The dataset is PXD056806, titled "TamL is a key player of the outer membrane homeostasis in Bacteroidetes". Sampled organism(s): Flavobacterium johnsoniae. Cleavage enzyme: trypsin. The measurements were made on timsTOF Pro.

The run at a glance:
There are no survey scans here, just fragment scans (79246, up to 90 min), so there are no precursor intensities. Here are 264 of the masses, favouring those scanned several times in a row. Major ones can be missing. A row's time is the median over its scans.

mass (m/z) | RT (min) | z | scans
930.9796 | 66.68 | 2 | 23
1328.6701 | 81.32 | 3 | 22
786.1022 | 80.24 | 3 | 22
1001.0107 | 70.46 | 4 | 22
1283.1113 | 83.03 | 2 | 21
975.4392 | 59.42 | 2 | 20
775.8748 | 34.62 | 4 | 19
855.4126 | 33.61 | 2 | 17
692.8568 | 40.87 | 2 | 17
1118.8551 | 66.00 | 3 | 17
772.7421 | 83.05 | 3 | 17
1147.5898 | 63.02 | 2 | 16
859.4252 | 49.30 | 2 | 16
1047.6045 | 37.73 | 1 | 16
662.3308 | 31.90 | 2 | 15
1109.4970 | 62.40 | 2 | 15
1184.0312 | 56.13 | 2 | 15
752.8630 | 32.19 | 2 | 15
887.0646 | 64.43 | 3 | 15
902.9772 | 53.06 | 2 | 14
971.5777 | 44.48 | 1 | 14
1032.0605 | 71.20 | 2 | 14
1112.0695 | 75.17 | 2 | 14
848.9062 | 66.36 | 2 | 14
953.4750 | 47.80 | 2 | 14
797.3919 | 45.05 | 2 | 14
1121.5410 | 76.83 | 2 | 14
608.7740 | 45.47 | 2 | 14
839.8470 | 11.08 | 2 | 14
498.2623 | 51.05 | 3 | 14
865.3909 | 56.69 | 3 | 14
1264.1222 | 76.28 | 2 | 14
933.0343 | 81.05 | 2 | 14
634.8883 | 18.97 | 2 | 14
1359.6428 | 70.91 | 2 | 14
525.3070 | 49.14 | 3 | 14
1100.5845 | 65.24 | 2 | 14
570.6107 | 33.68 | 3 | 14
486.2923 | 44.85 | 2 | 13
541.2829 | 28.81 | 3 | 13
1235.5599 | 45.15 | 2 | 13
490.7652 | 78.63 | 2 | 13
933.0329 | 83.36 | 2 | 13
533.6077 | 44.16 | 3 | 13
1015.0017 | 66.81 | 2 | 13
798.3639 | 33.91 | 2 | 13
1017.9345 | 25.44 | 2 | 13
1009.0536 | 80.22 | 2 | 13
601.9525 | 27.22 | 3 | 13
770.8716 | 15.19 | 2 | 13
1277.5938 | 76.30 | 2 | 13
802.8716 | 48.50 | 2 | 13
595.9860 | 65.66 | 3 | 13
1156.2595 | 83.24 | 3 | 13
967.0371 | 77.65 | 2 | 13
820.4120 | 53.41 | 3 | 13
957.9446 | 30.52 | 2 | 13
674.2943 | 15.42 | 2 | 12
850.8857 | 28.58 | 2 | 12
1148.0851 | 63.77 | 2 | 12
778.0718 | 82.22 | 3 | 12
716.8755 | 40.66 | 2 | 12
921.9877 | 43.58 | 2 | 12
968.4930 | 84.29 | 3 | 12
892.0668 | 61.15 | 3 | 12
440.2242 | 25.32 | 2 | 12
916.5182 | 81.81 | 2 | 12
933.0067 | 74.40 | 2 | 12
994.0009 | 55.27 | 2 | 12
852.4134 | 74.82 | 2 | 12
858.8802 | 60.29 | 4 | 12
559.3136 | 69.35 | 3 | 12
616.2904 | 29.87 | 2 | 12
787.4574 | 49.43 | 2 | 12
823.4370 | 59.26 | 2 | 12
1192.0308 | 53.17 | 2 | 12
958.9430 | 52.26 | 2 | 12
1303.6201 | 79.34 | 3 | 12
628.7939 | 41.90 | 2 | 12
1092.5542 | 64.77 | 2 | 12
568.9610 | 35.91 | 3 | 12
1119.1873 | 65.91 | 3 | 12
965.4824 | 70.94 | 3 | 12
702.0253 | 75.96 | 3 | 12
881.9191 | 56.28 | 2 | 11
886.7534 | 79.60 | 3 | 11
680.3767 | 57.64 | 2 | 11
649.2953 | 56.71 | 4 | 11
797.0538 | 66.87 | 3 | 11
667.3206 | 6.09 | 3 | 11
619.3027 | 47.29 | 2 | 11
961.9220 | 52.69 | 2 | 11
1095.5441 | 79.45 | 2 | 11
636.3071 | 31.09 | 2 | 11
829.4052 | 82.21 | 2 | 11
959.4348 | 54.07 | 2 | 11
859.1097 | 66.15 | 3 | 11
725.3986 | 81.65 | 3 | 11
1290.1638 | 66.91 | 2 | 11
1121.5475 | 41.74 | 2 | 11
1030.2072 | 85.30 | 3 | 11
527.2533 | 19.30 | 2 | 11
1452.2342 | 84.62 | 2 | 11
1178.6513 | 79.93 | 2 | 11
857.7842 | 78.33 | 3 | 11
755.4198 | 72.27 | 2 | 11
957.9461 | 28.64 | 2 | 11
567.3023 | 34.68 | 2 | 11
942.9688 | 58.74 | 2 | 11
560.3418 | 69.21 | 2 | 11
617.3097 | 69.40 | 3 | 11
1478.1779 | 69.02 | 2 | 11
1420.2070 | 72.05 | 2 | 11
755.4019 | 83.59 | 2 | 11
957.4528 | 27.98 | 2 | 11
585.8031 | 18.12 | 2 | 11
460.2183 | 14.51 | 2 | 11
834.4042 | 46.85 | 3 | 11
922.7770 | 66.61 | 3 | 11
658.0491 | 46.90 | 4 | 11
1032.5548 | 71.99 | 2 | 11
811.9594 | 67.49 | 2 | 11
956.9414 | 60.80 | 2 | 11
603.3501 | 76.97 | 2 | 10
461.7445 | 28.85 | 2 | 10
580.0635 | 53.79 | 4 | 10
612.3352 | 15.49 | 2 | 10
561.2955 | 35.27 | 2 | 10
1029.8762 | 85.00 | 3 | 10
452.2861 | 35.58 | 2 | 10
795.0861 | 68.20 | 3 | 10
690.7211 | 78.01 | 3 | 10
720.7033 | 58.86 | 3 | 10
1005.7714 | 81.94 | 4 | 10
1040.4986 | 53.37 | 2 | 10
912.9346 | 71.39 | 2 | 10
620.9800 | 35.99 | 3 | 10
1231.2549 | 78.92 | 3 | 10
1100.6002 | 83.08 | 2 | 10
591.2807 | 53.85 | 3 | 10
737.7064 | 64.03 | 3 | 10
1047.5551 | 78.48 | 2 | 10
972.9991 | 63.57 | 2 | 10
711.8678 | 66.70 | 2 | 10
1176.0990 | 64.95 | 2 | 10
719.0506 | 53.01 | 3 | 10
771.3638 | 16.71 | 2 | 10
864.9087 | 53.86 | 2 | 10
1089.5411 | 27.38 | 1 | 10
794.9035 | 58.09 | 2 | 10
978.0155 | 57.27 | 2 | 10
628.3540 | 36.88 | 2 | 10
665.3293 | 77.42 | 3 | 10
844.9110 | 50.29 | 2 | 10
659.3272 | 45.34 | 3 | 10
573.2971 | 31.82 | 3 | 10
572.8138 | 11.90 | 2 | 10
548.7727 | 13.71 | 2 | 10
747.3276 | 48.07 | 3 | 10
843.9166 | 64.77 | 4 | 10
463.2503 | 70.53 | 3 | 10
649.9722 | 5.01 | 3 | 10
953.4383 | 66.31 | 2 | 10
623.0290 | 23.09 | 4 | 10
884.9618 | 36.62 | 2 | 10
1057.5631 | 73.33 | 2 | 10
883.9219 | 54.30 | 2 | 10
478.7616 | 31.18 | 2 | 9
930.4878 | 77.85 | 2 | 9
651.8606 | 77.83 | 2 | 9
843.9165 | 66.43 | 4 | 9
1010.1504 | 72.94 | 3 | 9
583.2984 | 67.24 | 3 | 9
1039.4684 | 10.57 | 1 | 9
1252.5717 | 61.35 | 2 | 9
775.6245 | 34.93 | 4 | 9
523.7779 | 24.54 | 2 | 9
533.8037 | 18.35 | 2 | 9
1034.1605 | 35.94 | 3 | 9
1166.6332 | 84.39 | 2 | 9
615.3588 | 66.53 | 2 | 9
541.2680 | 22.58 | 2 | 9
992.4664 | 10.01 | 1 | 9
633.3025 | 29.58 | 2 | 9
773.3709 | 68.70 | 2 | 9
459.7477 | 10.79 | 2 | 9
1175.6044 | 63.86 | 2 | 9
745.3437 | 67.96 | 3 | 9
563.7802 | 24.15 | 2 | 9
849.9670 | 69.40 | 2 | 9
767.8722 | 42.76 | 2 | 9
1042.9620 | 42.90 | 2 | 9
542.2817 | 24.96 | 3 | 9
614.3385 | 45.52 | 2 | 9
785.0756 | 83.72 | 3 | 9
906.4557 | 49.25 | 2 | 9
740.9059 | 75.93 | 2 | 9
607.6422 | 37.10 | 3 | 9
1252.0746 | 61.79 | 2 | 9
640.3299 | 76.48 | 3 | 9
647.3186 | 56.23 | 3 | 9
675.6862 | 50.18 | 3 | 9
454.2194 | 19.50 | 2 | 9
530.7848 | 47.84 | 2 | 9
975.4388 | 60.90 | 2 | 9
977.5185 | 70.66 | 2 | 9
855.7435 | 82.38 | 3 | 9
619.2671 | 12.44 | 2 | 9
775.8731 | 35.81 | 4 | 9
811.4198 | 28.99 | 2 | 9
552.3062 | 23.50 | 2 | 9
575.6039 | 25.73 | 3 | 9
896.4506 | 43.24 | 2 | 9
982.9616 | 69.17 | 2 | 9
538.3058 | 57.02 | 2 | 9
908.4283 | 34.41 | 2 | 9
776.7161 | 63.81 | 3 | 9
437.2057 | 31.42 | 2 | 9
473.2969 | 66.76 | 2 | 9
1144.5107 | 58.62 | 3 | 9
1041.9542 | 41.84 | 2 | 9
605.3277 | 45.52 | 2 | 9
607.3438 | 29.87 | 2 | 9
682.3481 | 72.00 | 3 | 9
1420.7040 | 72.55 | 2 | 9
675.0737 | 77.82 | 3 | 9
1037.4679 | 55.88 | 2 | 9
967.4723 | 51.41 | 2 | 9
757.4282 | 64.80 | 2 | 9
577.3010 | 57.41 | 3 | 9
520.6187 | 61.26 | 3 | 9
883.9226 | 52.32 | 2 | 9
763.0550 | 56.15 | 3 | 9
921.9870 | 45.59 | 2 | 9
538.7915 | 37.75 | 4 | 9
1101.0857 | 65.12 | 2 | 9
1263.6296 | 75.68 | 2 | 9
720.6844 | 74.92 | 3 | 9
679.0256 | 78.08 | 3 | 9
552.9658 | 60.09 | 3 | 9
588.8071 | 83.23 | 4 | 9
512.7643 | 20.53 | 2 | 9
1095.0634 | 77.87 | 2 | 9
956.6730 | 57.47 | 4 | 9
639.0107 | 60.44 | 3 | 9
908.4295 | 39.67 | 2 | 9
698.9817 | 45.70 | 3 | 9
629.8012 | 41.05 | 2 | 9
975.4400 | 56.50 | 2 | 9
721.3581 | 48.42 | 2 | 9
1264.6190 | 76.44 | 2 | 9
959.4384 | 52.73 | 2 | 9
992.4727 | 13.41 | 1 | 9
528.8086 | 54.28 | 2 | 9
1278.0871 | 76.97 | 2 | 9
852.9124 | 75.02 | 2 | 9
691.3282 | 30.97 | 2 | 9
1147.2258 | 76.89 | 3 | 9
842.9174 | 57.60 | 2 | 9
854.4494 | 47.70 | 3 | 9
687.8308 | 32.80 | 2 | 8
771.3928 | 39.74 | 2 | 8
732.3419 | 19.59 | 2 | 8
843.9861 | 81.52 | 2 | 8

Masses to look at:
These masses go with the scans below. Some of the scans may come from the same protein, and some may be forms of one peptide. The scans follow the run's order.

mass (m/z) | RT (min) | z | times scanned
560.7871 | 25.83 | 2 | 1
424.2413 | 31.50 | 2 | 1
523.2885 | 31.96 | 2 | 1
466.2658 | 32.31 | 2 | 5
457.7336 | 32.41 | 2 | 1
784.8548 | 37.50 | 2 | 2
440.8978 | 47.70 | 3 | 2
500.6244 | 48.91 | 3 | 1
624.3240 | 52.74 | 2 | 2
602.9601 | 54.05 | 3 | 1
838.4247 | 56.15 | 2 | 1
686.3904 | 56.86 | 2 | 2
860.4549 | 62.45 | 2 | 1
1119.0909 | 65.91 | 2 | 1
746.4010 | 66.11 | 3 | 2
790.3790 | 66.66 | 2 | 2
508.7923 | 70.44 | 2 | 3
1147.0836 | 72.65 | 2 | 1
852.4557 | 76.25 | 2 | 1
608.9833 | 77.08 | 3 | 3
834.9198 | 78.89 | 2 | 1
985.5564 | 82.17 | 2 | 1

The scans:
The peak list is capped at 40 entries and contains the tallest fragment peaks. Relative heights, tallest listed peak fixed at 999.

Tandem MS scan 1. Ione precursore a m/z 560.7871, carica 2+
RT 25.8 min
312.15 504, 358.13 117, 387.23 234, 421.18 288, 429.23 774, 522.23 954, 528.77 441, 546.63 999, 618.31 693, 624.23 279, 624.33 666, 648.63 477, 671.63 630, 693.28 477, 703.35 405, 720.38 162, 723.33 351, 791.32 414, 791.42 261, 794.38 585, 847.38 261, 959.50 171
Fragment ions: y3 (421.18) | y4 (522.23) | y6 (720.38) | y7 (791.42) | y6-NH3 (703.35) | b3-H2O (312.15)
Putative IDs:
- ESIAVVTC(cam)NK (highly likely, 90%)
Protein: Aspartate kinase (Fjoh_2575, A5FGQ9)

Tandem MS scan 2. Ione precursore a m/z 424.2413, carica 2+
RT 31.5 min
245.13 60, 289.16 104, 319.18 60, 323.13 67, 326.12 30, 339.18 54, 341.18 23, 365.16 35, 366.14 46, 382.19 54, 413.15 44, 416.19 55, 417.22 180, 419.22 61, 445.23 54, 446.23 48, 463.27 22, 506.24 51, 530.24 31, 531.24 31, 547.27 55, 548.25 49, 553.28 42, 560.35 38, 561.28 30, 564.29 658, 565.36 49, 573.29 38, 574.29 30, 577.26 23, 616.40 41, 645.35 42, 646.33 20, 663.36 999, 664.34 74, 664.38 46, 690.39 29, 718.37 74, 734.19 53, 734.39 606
Fragment ions: y2 (289.16) | y3 (417.22) | y4 (564.29) | y5 (663.36) | y6 (734.39) | y5-NH3 (646.33)
Putative IDs:
- LAVFQNR (almost certain, 99%)
Protein: Oxidoreductase domain protein (Fjoh_1166, A5FKS2)

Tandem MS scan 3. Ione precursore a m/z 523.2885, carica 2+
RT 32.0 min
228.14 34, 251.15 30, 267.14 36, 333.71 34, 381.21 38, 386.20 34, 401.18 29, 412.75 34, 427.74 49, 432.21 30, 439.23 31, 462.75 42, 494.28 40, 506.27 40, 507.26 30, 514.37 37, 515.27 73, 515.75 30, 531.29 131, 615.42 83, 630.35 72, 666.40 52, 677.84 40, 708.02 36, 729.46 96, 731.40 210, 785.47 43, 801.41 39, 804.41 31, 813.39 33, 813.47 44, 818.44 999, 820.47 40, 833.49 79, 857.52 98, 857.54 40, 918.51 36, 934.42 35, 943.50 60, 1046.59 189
Fragment ions: y4 (531.29) | y5 (630.35) | y6 (731.40) | y7 (818.44) | b2 (228.14) | b5 (515.27) | y3-NH3 (401.18) | y7-NH3 (801.41)
Putative IDs:
- NISTVINER (almost certain, 98%)
Protein: Aspartate kinase (Fjoh_2575, A5FGQ9)

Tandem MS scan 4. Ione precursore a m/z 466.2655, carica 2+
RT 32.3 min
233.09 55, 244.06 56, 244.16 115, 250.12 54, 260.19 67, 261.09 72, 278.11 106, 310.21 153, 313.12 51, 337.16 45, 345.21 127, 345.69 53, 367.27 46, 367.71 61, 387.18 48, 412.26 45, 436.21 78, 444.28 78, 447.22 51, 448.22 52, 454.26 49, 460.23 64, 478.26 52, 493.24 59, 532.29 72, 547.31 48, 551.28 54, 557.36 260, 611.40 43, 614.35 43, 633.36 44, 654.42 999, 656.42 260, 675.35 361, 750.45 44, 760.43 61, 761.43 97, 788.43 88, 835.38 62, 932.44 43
Fragment ions: y2 (244.16) | y3 (345.21) | y4 (444.28) | y5 (557.36) | y6 (654.42) | b2 (278.11) | y7-H2O (750.45) | b2-NH3 (261.09) | a2 (250.12) | internal-PLV (310.21)
Putative IDs:
- YNPLVTPK (highly likely, 90%)

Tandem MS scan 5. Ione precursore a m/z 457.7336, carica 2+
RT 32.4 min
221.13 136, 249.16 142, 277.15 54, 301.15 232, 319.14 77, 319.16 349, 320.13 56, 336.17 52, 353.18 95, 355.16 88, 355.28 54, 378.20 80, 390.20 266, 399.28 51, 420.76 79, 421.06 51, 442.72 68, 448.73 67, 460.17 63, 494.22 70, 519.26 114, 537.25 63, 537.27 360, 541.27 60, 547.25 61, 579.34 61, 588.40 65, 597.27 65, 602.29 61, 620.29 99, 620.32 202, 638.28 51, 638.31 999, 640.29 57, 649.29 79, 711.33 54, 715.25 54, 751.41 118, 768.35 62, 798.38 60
Fragment ions: y3 (319.16) | y4 (390.20) | y5 (537.27) | y6 (638.31) | y7 (751.41) | b2 (277.15) | b3 (378.20) | b6 (711.33) | b7 (768.35) | y3-H2O (301.15) | y6-H2O (620.29) | a2 (249.16) | precursor-H2O 2+ (448.73)
Putative IDs:
- YITFAN(deam)GK (highly likely, 95%)
Protein: Hypothetical lipoprotein (Fjoh_1874, A5FIR7)

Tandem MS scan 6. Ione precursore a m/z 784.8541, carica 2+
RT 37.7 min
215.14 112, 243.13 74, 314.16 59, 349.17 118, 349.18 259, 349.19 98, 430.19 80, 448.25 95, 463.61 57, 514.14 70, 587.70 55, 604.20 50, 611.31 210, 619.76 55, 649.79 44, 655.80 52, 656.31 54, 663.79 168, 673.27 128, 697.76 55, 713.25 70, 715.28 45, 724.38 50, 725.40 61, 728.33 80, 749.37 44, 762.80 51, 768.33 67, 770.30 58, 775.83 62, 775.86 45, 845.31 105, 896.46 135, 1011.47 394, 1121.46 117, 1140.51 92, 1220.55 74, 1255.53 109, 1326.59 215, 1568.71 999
Fragment ions: y3 (349.18) | y4 (448.25) | y5 (611.31) | y8 (896.46) | y9 (1011.47) | y10 (1140.51) | y11 (1255.53) | y12 (1326.59) | y12 2+ (663.79) | y13 2+ (728.33) | b2 (243.13) | b6 (673.27) | b8 (845.31) | b10 (1121.46) | b11 (1220.55) | y11-NH3 2+ (619.76) | a2 (215.14) | precursor-H2O 2+ (775.86) | precursor (1568.71)
Putative IDs:
- IEADEDGDLYVSSR (more likely than not, 80%)
- LEADEDGDLYVSSR (less likely, 15%)
The I/L forms fit the peaks equally well.
Protein: Hypothetical lipoprotein (Fjoh_1874, A5FIR7)

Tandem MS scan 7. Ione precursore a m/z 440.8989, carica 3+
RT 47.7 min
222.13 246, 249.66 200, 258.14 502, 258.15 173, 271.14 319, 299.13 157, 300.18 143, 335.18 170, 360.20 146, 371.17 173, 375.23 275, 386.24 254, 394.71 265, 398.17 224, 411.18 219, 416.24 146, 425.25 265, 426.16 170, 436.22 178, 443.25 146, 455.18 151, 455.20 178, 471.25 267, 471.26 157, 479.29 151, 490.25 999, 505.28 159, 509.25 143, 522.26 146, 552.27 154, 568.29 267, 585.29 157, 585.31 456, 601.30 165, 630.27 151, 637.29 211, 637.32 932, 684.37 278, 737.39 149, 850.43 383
Fragment ions: y4 (522.26) | y7 (850.43) | y8 2+ (490.25) | b4 (471.25) | a4 (443.25)
Putative IDs:
- DILEQISFEAR (more likely than not, 80%)
Protein: Magnesium chelatase subunit I (SAMN05444388_10792, A0A1M5QNE8), if the peptide is right

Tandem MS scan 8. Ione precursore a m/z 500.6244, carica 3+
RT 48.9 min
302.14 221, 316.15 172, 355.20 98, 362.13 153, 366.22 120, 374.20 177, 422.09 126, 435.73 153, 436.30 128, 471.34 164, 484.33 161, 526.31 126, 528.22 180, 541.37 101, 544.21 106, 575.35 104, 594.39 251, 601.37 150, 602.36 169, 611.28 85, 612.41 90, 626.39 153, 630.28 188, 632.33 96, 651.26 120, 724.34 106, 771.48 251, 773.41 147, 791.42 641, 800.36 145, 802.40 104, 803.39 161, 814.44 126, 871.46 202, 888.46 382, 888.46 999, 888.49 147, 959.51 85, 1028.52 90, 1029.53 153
Fragment ions: y5 (575.35) | y7 (791.42) | y8 (888.46) | y9 (959.51) | b5 (541.37) | b6 (612.41) | y7-H2O (773.41) | y8-H2O 2+ (435.73) | y10-H2O (1028.52) | internal-SEV (316.15)
Putative IDs:
- KVILSAPSEVDTIK (highly likely, 90%)
Protein: Glyceraldehyde 3-phosphate dehydrogenase (SAMN05444388_103213, A0A1M5KU26)

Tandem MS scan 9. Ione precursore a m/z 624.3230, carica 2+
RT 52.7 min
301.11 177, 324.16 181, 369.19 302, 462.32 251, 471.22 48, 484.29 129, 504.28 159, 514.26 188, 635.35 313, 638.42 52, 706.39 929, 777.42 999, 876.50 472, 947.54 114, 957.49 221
Fragment ions: y5 (635.35) | y6 (706.39) | y7 (777.42) | y8 (876.50) | y9 (947.54) | b3 (301.11) | b5 (471.22)
Putative IDs:
- GENAVAAEFIAR (highly likely, 90%)
Protein: Aspartate kinase (Fjoh_2575, A5FGQ9)

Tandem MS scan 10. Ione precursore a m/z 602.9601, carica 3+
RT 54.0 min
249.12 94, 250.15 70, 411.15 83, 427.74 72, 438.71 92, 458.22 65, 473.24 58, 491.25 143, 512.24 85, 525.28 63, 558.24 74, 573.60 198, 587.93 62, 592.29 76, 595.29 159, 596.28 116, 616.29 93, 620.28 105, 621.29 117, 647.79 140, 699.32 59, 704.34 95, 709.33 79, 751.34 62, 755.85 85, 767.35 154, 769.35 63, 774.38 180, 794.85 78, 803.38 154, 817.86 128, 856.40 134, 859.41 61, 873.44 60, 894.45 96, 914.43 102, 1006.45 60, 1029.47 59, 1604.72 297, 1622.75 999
Fragment ions: y4 (491.25) | y5 (620.28) | y6 (767.35) | y7 (914.43) | y10 2+ (647.79) | y11 2+ (704.34) | y13 (1622.75) | y4-H2O (473.24) | y13-H2O (1604.72) | y14-H2O 2+ (859.41) | b8-NH3 2+ (438.71) | b9-NH3 2+ (512.24)
Putative IDs:
- ALNTLHENFFEENTK (almost certain, 99%)
Protein: Aspartate kinase (Fjoh_2575, A5FGQ9)

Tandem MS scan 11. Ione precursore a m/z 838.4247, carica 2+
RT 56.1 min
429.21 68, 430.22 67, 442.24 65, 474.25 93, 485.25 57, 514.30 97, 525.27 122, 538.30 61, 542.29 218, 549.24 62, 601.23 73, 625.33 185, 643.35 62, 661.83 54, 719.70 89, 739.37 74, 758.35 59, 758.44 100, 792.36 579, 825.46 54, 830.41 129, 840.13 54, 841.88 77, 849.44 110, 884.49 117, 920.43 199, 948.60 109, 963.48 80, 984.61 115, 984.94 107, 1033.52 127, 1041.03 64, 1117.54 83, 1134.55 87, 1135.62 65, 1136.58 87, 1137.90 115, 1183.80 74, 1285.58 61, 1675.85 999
Fragment ions: y7 (792.36) | y8 (920.43) | y9 (1033.52) | y10 (1134.55) | b5 (429.21) | b6 (542.29) | b7 (643.35) | b9 (884.49) | y10-NH3 (1117.54) | b6-NH3 (525.27) | b7-H2O (625.33) | a6 (514.30) | precursor (1675.85)
Putative IDs:
- LSGGNITLQGNFDPSR (highly likely, 90%)
Protein: Uroporphyrinogen decarboxylase (hemE, A5FLE7)

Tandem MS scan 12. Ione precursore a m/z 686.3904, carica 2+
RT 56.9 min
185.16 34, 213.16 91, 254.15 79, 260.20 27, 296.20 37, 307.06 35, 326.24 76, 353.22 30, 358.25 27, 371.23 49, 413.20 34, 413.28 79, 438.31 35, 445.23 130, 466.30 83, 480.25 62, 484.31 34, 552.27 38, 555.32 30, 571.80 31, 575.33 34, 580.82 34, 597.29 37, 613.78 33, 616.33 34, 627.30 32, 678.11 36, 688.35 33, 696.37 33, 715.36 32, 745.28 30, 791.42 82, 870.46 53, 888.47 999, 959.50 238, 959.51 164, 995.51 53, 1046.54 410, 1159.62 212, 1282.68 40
Compared with scan 8, the neutral mass is about 128.09 Da lighter. Recurring here: that scan's y7, y8 and y9. Shifted by that mass: that scan's b5 to 413.28 (b4 here).
Fragment ions: y2 (260.20) | y5 (575.33) | y7 (791.42) | y8 (888.47) | y9 (959.51) | y9 2+ (480.25) | y10 (1046.54) | y11 (1159.62) | b2 (213.16) | b3 (326.24) | b4 (413.28) | b5 (484.31) | y8-H2O (870.46) | y11-NH3 2+ (571.80) | b5-H2O (466.30) | a2 (185.16) | internal-PSEV (413.20)
Putative IDs:
- VILSAPSEVDTIK (almost certain, 99%)
Protein: Glyceraldehyde 3-phosphate dehydrogenase (SAMN05444388_103213, A0A1M5KU26)

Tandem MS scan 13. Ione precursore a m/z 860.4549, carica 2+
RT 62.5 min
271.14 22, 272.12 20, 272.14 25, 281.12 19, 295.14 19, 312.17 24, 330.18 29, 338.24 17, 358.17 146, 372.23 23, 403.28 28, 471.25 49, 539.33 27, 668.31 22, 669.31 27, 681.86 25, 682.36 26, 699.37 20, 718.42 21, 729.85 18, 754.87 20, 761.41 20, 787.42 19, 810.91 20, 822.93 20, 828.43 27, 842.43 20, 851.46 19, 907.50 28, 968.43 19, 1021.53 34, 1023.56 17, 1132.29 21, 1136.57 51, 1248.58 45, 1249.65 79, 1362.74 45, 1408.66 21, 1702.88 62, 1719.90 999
Fragment ions: nothing assigned
Putative IDs: no peptide assigned

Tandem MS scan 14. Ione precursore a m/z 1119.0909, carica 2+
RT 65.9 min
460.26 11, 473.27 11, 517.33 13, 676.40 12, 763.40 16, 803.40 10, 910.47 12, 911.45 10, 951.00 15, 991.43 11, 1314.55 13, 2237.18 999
Fragment ions: y5 (517.33) | y7 (763.40) | b14 2+ (803.40) | b16 2+ (910.47) | b17-H2O 2+ (951.00) | precursor (2237.18)
Putative IDs:
- LYTVINNSNKVEVMDVVTAK (about even, 60%)
Protein: Hypothetical lipoprotein (Fjoh_1874, A5FIR7), if the peptide is right

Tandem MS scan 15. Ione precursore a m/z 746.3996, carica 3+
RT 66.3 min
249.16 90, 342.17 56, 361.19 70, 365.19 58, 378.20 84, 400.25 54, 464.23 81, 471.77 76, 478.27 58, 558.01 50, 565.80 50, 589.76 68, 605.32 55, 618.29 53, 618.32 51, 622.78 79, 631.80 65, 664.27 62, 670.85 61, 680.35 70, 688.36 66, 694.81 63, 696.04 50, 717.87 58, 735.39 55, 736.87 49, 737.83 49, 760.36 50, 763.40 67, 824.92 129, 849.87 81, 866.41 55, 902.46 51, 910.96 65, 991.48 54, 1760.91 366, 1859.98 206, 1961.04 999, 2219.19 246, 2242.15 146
Fragment ions: y7 (763.40) | y16 (1760.91) | y17 (1859.98) | y18 (1961.04) | b3 (378.20) | b12 2+ (688.36) | y4-H2O (400.25) | b10-NH3 2+ (565.80) | a2 (249.16) | internal-INN (342.17)
Putative IDs:
- LYTVINNSNKVEVMDVVTAK (highly likely, 90%)
Protein: Hypothetical lipoprotein (Fjoh_1874, A5FIR7)

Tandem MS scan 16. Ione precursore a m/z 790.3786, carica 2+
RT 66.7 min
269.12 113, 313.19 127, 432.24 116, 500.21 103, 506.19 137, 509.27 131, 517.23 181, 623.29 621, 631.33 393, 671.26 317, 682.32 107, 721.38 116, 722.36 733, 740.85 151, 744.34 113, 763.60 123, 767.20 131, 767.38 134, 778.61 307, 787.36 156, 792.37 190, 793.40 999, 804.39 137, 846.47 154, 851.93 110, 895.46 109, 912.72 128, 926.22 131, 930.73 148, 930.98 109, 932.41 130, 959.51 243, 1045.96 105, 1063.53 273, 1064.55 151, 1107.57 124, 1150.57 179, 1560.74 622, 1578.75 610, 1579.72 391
Fragment ions: y4 (623.29) | y5 (722.36) | y6 (793.40) | y9 (1063.53) | y10 (1150.57) | y13 2+ (740.85) | b5 (517.23) | b8 (787.36) | b5-NH3 (500.21) | b7-NH3 (671.26)
Putative IDs:
- VTNDSGNVAVDWFR (highly likely, 90%)
Protein: Beta-xylosidase (SAMN05444388_1074, A0A1M5QFW5)

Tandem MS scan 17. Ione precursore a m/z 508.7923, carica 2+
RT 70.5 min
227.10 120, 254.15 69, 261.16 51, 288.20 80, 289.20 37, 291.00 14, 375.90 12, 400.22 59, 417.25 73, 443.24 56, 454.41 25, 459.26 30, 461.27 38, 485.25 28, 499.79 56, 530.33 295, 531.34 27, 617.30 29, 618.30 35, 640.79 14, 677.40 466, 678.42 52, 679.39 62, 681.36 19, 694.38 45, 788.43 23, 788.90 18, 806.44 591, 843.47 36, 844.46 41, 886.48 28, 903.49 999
Fragment ions: y2 (288.20) | y3 (417.25) | y4 (530.33) | y5 (677.40) | y6 (806.44) | y7 (903.49) | y3-NH3 (400.22) | y6-H2O (788.43) | y7-H2O 2+ (443.24) | precursor-H2O 2+ (499.79)
Putative IDs:
- LPEFIELR (almost certain, 99%)
Protein: Uroporphyrinogen decarboxylase (hemE, A5FLE7)

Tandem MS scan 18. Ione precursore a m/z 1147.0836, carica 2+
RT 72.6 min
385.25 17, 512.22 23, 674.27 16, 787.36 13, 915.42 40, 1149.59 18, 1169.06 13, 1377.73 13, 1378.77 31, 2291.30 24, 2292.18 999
Fragment ions: nothing assigned
Putative IDs: not identified

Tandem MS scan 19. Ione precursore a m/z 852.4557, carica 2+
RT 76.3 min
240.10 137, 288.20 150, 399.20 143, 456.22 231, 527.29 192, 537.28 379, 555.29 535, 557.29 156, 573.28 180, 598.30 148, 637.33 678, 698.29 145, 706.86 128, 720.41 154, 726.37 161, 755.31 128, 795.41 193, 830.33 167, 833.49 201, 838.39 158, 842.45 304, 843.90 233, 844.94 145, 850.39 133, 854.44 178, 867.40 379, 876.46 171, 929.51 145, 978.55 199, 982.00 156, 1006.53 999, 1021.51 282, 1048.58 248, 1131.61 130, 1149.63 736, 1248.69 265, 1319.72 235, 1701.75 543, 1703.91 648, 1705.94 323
Fragment ions: y2 (288.20) | y6 (720.41) | y7 (833.49) | y10 (1048.58) | y11 (1149.63) | y12 (1248.69) | y13 (1319.72) | b7 (456.22) | b8 (555.29) | y11-H2O (1131.61) | b8-H2O (537.28) | precursor (1703.91)
Putative IDs:
- GAGAGAAVTASGIFADVIR (highly likely, 90%)
Protein: Aspartate kinase (Fjoh_2575, A5FGQ9)

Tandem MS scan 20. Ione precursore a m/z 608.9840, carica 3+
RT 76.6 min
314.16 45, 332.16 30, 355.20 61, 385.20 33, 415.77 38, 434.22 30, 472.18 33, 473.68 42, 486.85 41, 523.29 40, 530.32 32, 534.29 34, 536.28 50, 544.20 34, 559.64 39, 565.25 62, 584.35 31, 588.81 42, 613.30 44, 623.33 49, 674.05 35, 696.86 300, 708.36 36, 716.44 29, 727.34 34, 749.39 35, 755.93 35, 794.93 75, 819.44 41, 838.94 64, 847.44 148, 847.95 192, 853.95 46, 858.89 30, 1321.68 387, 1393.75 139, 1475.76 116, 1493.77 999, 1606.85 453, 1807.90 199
Fragment ions: y9 2+ (523.29) | y11 (1321.68) | y12 2+ (696.86) | y13 (1493.77) | y14 (1606.85) | y15 2+ (847.44) | b3 (332.16) | y13-H2O (1475.76) | y14-H2O 2+ (794.93) | y15-NH3 2+ (838.94) | b3-H2O (314.16)
Putative IDs:
- MSITAFENLISSAERR (highly likely, 90%)
Protein: Magnesium chelatase subunit I (SAMN05444388_10792, A0A1M5QNE8)

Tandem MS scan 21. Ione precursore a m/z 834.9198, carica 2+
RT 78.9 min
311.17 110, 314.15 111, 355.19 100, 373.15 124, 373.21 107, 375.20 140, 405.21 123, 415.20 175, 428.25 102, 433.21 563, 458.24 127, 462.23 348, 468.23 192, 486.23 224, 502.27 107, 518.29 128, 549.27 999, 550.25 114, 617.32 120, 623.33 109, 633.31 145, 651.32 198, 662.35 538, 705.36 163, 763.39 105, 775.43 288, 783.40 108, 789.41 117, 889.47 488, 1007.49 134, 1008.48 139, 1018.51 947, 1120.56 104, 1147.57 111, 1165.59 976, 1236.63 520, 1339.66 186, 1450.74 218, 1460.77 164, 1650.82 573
Fragment ions: y3 (375.20) | y4 (462.23) | y5 (549.27) | y6 (662.35) | y7 (775.43) | y8 (889.47) | y9 (1018.51) | y10 (1165.59) | y11 (1236.63) | y13 (1450.74) | b4 (433.21) | b6 (651.32) | b9 (1007.49) | b10 (1120.56) | y10-H2O (1147.57) | b3-H2O (314.15) | b4-H2O (415.20) | b5-H2O (486.23) | b6-H2O (633.31) | a4 (405.21) | internal-NLIS (428.25)
Putative IDs:
- MSITAFENLISSAER (almost certain, 99%)
Protein: Magnesium chelatase subunit I (SAMN05444388_10792, A0A1M5QNE8)

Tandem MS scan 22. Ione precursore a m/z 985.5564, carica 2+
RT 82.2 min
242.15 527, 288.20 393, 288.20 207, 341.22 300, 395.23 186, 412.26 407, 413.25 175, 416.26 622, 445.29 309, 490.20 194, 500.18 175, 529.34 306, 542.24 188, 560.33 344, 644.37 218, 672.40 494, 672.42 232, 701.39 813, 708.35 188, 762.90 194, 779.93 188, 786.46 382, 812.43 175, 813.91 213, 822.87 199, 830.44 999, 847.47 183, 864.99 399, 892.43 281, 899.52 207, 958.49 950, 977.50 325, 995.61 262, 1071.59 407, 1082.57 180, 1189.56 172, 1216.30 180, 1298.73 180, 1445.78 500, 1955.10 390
Fragment ions: y2 (288.20) | y3 (416.26) | y4 (529.34) | y5 (644.37) | y6 (701.39) | y7 (830.44) | y8 (958.49) | y9 (1071.59) | y11 (1298.73) | y12 (1445.78) | y13 2+ (779.93) | y15 2+ (864.99) | b2 (242.15) | b3 (341.22) | b4 (412.26) | b6 (672.40) | b7 (786.46) | b8 (899.52) | y7-H2O (812.43) | b4-NH3 (395.23) | b9-NH3 (995.61)
Putative IDs:
- IQVALFNILQEGDIQIR (almost certain, 99%)
Protein: Magnesium chelatase subunit I (SAMN05444388_10792, A0A1M5QNE8)

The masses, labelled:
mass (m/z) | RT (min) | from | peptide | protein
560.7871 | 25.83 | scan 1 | ESIAVVTC(cam)NK | Aspartate kinase (A5FGQ9)
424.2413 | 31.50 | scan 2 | LAVFQNR | Oxidoreductase domain protein (A5FKS2)
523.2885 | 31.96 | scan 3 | NISTVINER | Aspartate kinase (A5FGQ9)
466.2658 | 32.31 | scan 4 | YNPLVTPK | -
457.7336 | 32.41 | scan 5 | YITFAN(deam)GK | Hypothetical lipoprotein (A5FIR7)
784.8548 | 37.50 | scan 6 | IEADEDGDLYVSSR (I or L uncertain) | Hypothetical lipoprotein (A5FIR7)
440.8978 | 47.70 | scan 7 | DILEQISFEAR (uncertain) | Magnesium chelatase subunit I (A0A1M5QNE8), if the peptide is right
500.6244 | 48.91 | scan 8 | KVILSAPSEVDTIK | Glyceraldehyde 3-phosphate dehydrogenase (A0A1M5KU26)
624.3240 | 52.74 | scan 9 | GENAVAAEFIAR | Aspartate kinase (A5FGQ9)
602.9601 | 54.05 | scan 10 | ALNTLHENFFEENTK | Aspartate kinase (A5FGQ9)
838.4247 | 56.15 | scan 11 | LSGGNITLQGNFDPSR | hemE
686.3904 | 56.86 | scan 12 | VILSAPSEVDTIK | Glyceraldehyde 3-phosphate dehydrogenase (A0A1M5KU26)
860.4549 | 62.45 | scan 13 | unlabelled | -
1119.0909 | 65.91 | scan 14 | LYTVINNSNKVEVMDVVTAK (uncertain) | Hypothetical lipoprotein (A5FIR7), if the peptide is right
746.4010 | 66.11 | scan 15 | LYTVINNSNKVEVMDVVTAK | Hypothetical lipoprotein (A5FIR7)
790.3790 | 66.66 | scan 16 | VTNDSGNVAVDWFR | Beta-xylosidase (A0A1M5QFW5)
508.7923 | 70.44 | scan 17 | LPEFIELR | hemE
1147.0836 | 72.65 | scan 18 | unlabelled | -
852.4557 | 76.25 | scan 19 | GAGAGAAVTASGIFADVIR | Aspartate kinase (A5FGQ9)
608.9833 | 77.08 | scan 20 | MSITAFENLISSAERR | Magnesium chelatase subunit I (A0A1M5QNE8)
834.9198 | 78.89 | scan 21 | MSITAFENLISSAER | Magnesium chelatase subunit I (A0A1M5QNE8)
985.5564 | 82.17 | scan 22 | IQVALFNILQEGDIQIR | Magnesium chelatase subunit I (A0A1M5QNE8)

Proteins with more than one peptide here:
- Scans 1, 3, 9, 10 and 19: 5 peptides of Aspartate kinase (Fjoh_2575, A5FGQ9). These scans cover residues 437-445, 450-464, 529-540, 570-579 and 793-811 of its 815 residues.
- Scans 5, 6 and 15: 3 peptides of Hypothetical lipoprotein (Fjoh_1874, A5FIR7). These scans cover residues 101-120, 132-139 and 230-243 of its 385 residues. Scan 14 may belong here too.
- Scans 8 and 12: 2 peptides of Glyceraldehyde 3-phosphate dehydrogenase (SAMN05444388_103213, A0A1M5KU26). These scans cover residues 116-129 of its 332 residues.
- Scans 11 and 17: 2 peptides of Uroporphyrinogen decarboxylase (hemE, A5FLE7). These scans cover residues 31-38 and 273-288 of its 341 residues.
- Scans 20, 21 and 22: 3 peptides of Magnesium chelatase subunit I (SAMN05444388_10792, A0A1M5QNE8). These scans cover residues 193-209 and 310-325 of its 487 residues. Scan 7 may belong here too.